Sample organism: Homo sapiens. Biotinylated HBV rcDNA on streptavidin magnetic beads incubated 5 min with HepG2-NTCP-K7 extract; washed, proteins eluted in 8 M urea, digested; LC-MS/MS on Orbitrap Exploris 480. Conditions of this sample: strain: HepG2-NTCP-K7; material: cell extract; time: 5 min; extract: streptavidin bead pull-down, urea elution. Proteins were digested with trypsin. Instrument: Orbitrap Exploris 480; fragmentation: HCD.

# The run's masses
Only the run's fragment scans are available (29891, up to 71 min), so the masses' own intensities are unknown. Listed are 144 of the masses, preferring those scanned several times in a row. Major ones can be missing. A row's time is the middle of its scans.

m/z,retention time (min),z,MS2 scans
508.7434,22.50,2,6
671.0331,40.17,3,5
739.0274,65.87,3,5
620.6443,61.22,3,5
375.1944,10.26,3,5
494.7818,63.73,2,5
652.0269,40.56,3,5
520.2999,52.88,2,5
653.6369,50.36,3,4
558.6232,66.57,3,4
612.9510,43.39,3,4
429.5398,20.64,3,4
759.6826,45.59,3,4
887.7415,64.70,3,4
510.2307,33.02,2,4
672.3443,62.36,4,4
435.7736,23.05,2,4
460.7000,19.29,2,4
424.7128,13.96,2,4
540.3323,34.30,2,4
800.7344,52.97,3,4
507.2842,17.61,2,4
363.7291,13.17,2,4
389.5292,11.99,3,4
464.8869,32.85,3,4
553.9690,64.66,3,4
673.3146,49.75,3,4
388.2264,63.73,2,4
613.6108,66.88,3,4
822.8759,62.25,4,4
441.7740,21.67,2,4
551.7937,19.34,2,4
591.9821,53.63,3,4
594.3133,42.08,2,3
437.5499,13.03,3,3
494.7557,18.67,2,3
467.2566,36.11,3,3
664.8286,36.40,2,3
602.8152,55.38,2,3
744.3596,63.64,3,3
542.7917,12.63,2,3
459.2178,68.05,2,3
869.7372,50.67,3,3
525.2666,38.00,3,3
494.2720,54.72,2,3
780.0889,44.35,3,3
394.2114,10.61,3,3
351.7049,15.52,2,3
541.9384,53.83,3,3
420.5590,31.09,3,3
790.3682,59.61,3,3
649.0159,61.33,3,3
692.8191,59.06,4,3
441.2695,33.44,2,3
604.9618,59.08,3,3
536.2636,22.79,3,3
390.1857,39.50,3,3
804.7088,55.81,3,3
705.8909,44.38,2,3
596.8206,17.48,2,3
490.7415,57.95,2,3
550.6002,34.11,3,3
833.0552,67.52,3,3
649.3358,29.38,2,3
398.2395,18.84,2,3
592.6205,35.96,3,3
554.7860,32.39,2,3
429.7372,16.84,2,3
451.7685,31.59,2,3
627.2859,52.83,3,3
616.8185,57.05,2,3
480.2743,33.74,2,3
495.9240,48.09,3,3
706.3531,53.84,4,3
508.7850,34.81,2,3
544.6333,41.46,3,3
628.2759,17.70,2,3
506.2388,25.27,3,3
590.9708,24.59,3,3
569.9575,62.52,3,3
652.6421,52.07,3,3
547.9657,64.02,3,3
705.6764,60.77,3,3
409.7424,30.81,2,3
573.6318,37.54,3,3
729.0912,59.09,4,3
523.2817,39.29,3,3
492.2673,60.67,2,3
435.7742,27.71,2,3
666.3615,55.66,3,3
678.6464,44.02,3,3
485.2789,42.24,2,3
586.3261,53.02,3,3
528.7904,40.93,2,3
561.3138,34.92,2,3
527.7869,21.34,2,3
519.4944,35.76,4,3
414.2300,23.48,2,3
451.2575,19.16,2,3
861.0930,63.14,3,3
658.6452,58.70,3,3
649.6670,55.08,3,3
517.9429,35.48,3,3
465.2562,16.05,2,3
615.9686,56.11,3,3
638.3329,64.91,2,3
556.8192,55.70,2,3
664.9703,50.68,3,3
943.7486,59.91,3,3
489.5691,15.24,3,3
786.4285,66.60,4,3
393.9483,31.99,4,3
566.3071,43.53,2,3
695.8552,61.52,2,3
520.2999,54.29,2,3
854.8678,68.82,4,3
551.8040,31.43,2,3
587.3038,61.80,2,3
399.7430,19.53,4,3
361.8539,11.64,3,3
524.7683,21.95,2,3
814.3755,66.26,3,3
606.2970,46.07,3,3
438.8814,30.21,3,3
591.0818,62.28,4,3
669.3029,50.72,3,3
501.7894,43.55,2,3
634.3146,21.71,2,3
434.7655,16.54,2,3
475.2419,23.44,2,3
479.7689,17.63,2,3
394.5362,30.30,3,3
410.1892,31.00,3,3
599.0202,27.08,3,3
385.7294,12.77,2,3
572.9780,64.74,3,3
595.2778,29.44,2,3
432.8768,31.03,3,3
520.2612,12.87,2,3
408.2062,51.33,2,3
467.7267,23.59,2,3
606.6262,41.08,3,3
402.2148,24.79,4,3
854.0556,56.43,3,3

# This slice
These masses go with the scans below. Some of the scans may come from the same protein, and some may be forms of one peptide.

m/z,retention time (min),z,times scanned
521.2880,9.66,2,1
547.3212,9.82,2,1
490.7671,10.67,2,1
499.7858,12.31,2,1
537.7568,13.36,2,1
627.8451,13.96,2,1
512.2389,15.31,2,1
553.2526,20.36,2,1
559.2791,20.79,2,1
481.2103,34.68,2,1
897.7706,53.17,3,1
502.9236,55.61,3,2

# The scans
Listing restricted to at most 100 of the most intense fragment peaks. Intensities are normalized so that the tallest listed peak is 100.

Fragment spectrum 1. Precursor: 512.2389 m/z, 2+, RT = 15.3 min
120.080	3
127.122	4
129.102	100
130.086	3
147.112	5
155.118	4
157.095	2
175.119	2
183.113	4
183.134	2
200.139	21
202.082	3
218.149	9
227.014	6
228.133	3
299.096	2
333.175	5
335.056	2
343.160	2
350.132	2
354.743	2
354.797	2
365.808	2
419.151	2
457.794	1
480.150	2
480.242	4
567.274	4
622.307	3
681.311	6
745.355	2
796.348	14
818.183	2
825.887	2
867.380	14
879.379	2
Best hit: [Carbamidomethyl]-VADNSFDAK
Confidence: very likely, 85%
Protein: Nucleolar and coiled-body phosphoprotein 1 (NOLC1, Q14978)
Peaks accounted for:
147.112,y1
218.149,y2
333.175,y3
480.242,y4
567.274,y5
681.311,y6
796.348,y7
867.380,y8
157.095,b1
228.133,b2
343.160,b3
130.086,y1-NH3
129.102,a1
200.139,a2
202.082,int. NS
350.132,int. SFD
120.080,F immonium

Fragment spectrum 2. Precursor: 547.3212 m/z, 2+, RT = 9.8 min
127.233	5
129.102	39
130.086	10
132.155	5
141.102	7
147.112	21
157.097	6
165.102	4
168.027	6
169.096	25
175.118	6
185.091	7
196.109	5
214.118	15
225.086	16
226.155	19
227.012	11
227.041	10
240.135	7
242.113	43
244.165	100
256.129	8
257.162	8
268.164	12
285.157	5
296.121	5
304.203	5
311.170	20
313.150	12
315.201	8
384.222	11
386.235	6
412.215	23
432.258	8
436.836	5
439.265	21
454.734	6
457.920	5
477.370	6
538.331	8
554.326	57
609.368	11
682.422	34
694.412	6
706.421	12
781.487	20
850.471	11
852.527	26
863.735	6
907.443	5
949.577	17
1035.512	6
Best hit: [Carbamidomethyl]-SPAVKPAAAPK
Confidence: very likely, 85%
Protein: Nucleolar and coiled-body phosphoprotein 1 (NOLC1, Q14978)
Peaks accounted for:
147.112,y1
244.165,y2
315.201,y3
386.235,y4
554.326,y6
682.422,y7
781.487,y8
852.527,y9
949.577,y10
242.113,b2
313.150,b3
412.215,b4
850.471,b9
129.102,y1-H2O
130.086,y1-NH3
226.155,y2-H2O
214.118,a2
285.157,a3
384.222,a4
141.102,int. PA-CO
169.096,int. PA
240.135,int. PAA
268.164,int. PAV
311.170,int. PAAA

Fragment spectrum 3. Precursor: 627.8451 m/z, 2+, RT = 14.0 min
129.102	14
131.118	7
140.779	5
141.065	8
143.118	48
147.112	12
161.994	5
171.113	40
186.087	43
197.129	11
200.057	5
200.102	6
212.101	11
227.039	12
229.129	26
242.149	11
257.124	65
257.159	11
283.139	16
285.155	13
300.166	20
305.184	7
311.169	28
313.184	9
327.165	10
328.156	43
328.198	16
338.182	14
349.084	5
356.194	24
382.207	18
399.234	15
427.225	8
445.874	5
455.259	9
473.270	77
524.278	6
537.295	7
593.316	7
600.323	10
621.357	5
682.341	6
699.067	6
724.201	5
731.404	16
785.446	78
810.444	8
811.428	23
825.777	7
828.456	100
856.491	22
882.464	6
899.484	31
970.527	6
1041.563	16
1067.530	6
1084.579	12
Best hit: VAGGAAPSK[Carbamyl]PASAK
Confidence: very likely, 90%
Protein: Nucleolar and coiled-body phosphoprotein 1 (NOLC1, Q14978)
Peaks accounted for:
147.112,y1
305.184,y3
473.270,y5
731.404,y7
828.456,y8
899.484,y9
970.527,y10
1084.579,y12
171.113,b2
285.155,b4
356.194,b5
427.225,b6
524.278,b7
129.102,y1-H2O
455.259,y5-H2O
810.444,y8-H2O
811.428,y8-NH3
882.464,y9-NH3
1067.530,y12-NH3
338.182,b5-H2O
143.118,a2
257.159,a4
328.198,a5
399.234,a6
186.087,int. AGG
200.102,int. GAA
257.124,int. AGGA
327.165,int. AAPS

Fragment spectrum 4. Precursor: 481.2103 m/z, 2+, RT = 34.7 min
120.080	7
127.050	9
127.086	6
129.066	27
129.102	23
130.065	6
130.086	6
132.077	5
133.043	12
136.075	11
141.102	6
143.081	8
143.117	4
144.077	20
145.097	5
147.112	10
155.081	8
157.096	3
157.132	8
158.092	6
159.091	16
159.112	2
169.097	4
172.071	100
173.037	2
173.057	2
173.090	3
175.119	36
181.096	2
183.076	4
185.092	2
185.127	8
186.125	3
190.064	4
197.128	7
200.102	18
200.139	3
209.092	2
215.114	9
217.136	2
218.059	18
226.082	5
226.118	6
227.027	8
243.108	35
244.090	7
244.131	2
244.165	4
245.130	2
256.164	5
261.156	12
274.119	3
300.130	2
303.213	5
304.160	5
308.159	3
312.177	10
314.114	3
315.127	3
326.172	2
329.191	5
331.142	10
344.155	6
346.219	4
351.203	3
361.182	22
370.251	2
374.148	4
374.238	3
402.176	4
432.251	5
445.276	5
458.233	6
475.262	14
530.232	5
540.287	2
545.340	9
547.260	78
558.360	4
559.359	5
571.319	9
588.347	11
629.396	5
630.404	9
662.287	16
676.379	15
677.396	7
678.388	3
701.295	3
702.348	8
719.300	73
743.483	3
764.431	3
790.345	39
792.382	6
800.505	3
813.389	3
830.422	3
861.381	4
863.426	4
Best hit: [Carbamyl]-GAAGDWGER
Confidence: very likely, 90%
Protein: Nucleolar and coiled-body phosphoprotein 1 (NOLC1, Q14978)
Peaks accounted for:
175.119,y1
304.160,y2
361.182,y3
547.260,y4
662.287,y5
790.345,y7
861.381,y8
172.071,b2
243.108,b3
300.130,b4
158.092,y1-NH3
344.155,y3-NH3
530.232,y4-NH3
701.295,y6-H2O
144.077,a2
215.114,a3
129.066,int. AG
143.081,int. AA
173.057,int. GD
200.102,int. AAG
244.090,int. AGD
315.127,int. AAGD
159.091,W immonium

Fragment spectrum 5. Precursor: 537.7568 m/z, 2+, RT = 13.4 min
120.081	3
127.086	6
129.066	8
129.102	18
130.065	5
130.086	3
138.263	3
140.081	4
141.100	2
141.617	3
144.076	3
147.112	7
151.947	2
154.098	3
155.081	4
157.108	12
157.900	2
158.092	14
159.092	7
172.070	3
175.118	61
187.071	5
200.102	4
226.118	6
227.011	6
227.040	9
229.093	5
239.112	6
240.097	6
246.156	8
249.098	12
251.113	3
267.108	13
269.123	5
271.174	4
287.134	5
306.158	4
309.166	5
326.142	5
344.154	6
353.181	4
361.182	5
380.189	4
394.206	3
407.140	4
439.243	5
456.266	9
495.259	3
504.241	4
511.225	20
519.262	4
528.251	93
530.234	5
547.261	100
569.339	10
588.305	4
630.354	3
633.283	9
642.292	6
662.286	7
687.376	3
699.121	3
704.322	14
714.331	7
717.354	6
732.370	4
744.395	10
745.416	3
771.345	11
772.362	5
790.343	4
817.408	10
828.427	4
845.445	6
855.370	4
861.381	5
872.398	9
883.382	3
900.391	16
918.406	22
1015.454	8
Against scan 4, the neutral mass is about 113.09 Da heavier. Shared peaks include that scan's y1, y3, y4, y5, y7 and y8.
Best hit: RGAAGDWGER
Confidence: near certain, 99%
Protein: Nucleolar and coiled-body phosphoprotein 1 (NOLC1, Q14978)
Peaks accounted for:
175.118,y1
361.182,y3
547.261,y4
662.286,y5
790.343,y7
861.381,y8
918.406,y9
528.251,b6
714.331,b7
771.345,b8
900.391,b9
157.108,y1-H2O
158.092,y1-NH3
287.134,y2-NH3
344.154,y3-NH3
530.234,y4-NH3
511.225,b6-NH3
872.398,a9
129.066,int. GA
187.071,int. GE
200.102,int. GAA
159.092,W immonium
Probable co-eluting peptide: NNTGGSTGLPR [z=2] - b2 229.093, y6 630.354, y7 687.376, y8 744.395, y9 845.445

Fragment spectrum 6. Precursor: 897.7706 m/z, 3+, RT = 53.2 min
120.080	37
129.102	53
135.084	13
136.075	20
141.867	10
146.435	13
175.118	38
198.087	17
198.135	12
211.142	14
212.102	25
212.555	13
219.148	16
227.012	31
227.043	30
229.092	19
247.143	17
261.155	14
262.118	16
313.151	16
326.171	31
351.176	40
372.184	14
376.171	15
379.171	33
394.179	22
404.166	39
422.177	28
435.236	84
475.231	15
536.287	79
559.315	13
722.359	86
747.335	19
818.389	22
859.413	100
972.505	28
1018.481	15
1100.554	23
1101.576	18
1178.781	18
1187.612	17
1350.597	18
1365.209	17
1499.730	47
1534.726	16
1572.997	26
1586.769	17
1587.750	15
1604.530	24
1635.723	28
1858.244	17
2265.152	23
Best hit: [Carbamyl]-GPSHPLDLGTSSPNTSQIHWTPYR
Confidence: very likely, 85%
Protein: Vinexin (SORBS3, O60504)
Peaks accounted for:
175.118,y1
435.236,y3
536.287,y4
722.359,y5
859.413,y6
972.505,y7
1100.554,y8
1187.612,y9
1499.730,y12
1586.769,y13
198.087,b2
422.177,b4
747.335,b7
1018.481,b10
404.166,b4-H2O
394.179,a4
211.142,int. PL
212.102,int. PN
313.151,int. PNT
326.171,int. PLD
136.075,Y immonium

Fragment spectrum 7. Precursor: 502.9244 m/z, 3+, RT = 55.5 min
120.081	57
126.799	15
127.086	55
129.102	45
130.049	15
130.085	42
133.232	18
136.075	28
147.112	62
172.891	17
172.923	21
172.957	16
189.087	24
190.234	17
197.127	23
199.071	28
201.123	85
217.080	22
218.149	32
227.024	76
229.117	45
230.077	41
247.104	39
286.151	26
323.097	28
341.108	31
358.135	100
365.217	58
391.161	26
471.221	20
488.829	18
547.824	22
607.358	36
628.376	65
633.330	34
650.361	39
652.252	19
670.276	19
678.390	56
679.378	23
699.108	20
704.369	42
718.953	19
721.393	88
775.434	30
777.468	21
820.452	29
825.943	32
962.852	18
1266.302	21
Best hit: DNQLSEVANK[Carbamyl]FAK
Confidence: very likely, 90%
Protein: Nucleolar and coiled-body phosphoprotein 1 (NOLC1, Q14978)
Peaks accounted for:
147.112,y1
218.149,y2
365.217,y3
650.361,y5
721.393,y6
230.077,b2
358.135,b3
471.221,b4
129.102,y1-H2O
130.085,y1-NH3
201.123,y2-NH3
633.330,y5-NH3
704.369,y6-NH3
341.108,b3-NH3
189.087,int. SE-CO
199.071,int. SE-H2O
217.080,int. SE
229.117,int. EV
286.151,int. NK[Carbamyl]
120.081,F immonium

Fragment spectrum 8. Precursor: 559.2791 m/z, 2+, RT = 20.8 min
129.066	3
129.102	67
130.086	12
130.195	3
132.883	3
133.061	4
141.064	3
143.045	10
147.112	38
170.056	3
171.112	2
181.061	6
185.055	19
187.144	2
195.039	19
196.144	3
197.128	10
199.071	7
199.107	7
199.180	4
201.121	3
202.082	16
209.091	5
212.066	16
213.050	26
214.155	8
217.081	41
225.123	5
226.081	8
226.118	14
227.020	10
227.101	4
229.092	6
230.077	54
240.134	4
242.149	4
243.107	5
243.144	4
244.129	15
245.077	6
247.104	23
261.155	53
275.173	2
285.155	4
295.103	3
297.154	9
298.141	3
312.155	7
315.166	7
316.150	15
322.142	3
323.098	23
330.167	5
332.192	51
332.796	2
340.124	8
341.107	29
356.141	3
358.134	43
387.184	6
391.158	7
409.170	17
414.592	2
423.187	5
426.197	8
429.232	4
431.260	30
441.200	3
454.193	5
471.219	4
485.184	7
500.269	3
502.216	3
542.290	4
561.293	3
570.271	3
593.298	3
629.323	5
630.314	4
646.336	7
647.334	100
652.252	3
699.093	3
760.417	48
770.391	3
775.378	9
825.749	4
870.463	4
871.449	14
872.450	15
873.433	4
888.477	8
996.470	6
Relative to scan 7, the neutral mass is about 389.21 Da lighter. Shared peaks include that scan's b2, b3, b4 and y1. Shifted by that mass: that scan's y5 to 261.155 (y2 here), y6 to 332.192 (y3 here).
Best hit: DNQLSEVANK
Confidence: near certain, 99%
Protein: Nucleolar and coiled-body phosphoprotein 1 (NOLC1, Q14978)
Peaks accounted for:
147.112,y1
261.155,y2
332.192,y3
431.260,y4
647.334,y6
760.417,y7
888.477,y8
230.077,b2
358.134,b3
471.219,b4
129.102,y1-H2O
130.086,y1-NH3
243.144,y2-H2O
244.129,y2-NH3
315.166,y3-NH3
542.290,y5-H2O
629.323,y6-H2O
870.463,y8-H2O
871.449,y8-NH3
212.066,b2-H2O
213.050,b2-NH3
340.124,b3-H2O
341.107,b3-NH3
454.193,b4-NH3
202.082,a2
171.112,int. VA
199.071,int. SE-H2O
201.121,int. LS
214.155,int. QL-CO
217.081,int. SE
242.149,int. QL
243.107,int. NQ
285.155,int. VAN
298.141,int. SEV-H2O
312.155,int. LSE-H2O
316.150,int. SEV
330.167,int. LSE
387.184,int. SEVA
429.232,int. LSEV
872.450,y8-NH3 isotope

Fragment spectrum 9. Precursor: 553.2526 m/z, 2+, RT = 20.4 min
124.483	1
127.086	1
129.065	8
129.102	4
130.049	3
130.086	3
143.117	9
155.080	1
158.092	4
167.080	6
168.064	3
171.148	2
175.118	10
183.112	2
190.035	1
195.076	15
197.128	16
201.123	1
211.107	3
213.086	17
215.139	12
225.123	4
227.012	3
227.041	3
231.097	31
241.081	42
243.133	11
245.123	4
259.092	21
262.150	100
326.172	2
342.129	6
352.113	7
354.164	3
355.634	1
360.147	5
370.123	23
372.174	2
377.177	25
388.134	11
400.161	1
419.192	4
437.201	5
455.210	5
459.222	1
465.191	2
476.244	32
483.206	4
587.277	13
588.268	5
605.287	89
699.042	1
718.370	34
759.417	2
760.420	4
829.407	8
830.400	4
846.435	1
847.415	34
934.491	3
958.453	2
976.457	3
Best hit: EEEIEVDSR
Confidence: near certain, 99%
Protein: Nucleolar and coiled-body phosphoprotein 1 (NOLC1, Q14978)
Peaks accounted for:
175.118,y1
262.150,y2
377.177,y3
476.244,y4
605.287,y5
718.370,y6
847.415,y7
976.457,y8
259.092,b2
388.134,b3
158.092,y1-NH3
245.123,y2-NH3
459.222,y4-NH3
587.277,y5-H2O
829.407,y7-H2O
958.453,y8-H2O
241.081,b2-H2O
370.123,b3-H2O
483.206,b4-H2O
231.097,a2
215.139,int. EI-CO
225.123,int. EI-H2O
243.133,int. EI
354.164,int. EEI-H2O
372.174,int. EEI

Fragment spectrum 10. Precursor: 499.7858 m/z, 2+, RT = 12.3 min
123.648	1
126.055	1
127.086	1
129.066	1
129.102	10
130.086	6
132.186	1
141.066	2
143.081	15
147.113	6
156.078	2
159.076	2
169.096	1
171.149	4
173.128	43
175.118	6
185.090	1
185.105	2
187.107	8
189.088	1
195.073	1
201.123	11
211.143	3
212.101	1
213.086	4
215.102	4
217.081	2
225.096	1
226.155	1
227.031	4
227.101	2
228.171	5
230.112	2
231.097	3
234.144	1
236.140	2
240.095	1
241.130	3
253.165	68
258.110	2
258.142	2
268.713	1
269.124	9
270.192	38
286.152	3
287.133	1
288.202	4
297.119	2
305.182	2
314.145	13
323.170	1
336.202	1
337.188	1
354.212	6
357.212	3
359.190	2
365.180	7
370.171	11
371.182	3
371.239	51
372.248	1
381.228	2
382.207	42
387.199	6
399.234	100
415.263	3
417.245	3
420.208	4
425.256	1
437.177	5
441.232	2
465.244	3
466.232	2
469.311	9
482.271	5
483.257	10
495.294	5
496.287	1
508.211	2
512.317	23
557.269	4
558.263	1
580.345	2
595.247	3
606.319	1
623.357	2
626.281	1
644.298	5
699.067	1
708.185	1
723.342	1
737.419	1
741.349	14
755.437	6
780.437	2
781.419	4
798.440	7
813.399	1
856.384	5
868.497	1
Best hit: SLGTQPPK[Carbamyl]K
Confidence: likely, 70%
Protein: Nucleolar and coiled-body phosphoprotein 1 (NOLC1, Q14978), if the peptide is right
Peaks accounted for:
147.113,y1
415.263,y3
512.317,y4
798.440,y7
201.123,b2
258.142,b3
359.190,b4
129.102,y1-H2O
130.086,y1-NH3
495.294,y4-NH3
623.357,y5-NH3
780.437,y7-H2O
781.419,y7-NH3
173.128,a2

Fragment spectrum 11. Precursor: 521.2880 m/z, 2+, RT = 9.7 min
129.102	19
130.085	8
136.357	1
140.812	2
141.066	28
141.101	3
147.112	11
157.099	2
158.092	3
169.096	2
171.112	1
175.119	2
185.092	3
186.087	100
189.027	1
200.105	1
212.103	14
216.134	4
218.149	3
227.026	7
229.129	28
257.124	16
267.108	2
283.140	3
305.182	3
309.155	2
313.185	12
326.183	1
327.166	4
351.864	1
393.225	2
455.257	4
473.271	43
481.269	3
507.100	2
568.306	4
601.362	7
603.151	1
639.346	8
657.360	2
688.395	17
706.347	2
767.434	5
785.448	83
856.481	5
Against scan 3, the neutral mass is about 213.11 Da lighter. The peaks in common include that scan's y1, y3 and y5.
Best hit: GGAAPSKPASAK
Confidence: near certain, 99%
Protein: Nucleolar and coiled-body phosphoprotein 1 (NOLC1, Q14978)
Peaks accounted for:
147.112,y1
218.149,y2
305.182,y3
473.271,y5
601.362,y6
688.395,y7
785.448,y8
393.225,y8^2+
856.481,y9
186.087,b3
257.124,b4
129.102,y1-H2O
130.085,y1-NH3
455.257,y5-H2O
767.434,y8-H2O
158.092,a3
229.129,a4
141.101,int. AP-CO
169.096,int. AP
185.092,int. PS
216.134,int. SK
313.185,int. PSK
327.166,int. AAPS
568.306,int. PSKPAS

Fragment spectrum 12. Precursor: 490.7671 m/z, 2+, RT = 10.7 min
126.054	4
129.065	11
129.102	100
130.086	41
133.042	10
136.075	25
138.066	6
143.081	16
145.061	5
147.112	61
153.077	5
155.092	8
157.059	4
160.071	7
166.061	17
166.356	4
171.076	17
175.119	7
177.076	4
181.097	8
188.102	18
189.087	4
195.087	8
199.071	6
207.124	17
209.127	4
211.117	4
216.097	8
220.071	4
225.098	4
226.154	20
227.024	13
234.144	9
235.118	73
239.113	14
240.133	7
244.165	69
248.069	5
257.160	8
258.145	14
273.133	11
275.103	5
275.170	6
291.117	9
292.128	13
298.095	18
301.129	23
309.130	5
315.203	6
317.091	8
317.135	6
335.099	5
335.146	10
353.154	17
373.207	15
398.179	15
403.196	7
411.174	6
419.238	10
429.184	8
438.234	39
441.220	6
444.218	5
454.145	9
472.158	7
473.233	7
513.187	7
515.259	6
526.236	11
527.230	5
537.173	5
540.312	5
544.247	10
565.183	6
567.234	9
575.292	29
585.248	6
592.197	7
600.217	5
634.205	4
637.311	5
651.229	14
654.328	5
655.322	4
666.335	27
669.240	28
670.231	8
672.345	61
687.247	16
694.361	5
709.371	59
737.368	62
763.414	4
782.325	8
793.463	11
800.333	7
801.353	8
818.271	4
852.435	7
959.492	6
Best hit: [Carbamyl]-GSPRPQAPK
Confidence: likely, 75%
Protein: Nucleolar and coiled-body phosphoprotein 1 (NOLC1, Q14978), if the peptide is right
Peaks accounted for:
147.112,y1
244.165,y2
315.203,y3
540.312,y5
793.463,y7
441.220,b4
666.335,b6
737.368,b7
129.102,y1-H2O
130.086,y1-NH3
226.154,y2-H2O
160.071,a2
709.371,a7

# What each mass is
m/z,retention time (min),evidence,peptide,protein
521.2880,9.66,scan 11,GGAAPSKPASAK,NOLC1
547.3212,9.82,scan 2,[Carbamidomethyl]-SPAVKPAAAPK,NOLC1
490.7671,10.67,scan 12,[Carbamyl]-GSPRPQAPK (uncertain),"NOLC1, if the peptide is right"
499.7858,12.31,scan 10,SLGTQPPK[Carbamyl]K (uncertain),"NOLC1, if the peptide is right"
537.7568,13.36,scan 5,RGAAGDWGER,NOLC1
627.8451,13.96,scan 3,VAGGAAPSK[Carbamyl]PASAK,NOLC1
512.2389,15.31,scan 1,[Carbamidomethyl]-VADNSFDAK,NOLC1
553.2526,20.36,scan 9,EEEIEVDSR,NOLC1
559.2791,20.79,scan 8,DNQLSEVANK,NOLC1
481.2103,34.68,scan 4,[Carbamyl]-GAAGDWGER,NOLC1
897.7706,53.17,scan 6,[Carbamyl]-GPSHPLDLGTSSPNTSQIHWTPYR,SORBS3
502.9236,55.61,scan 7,DNQLSEVANK[Carbamyl]FAK,NOLC1

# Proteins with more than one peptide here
- Scans 1, 2, 3, 4, 5, 7, 8, 9 and 11: 9 peptides of Nucleolar and coiled-body phosphoprotein 1 (NOLC1, Q14978). These scans cover residues 24-36, 397-407, 497-510 and 630-657 of its 699 residues. Scans 10 and 12 may belong here too.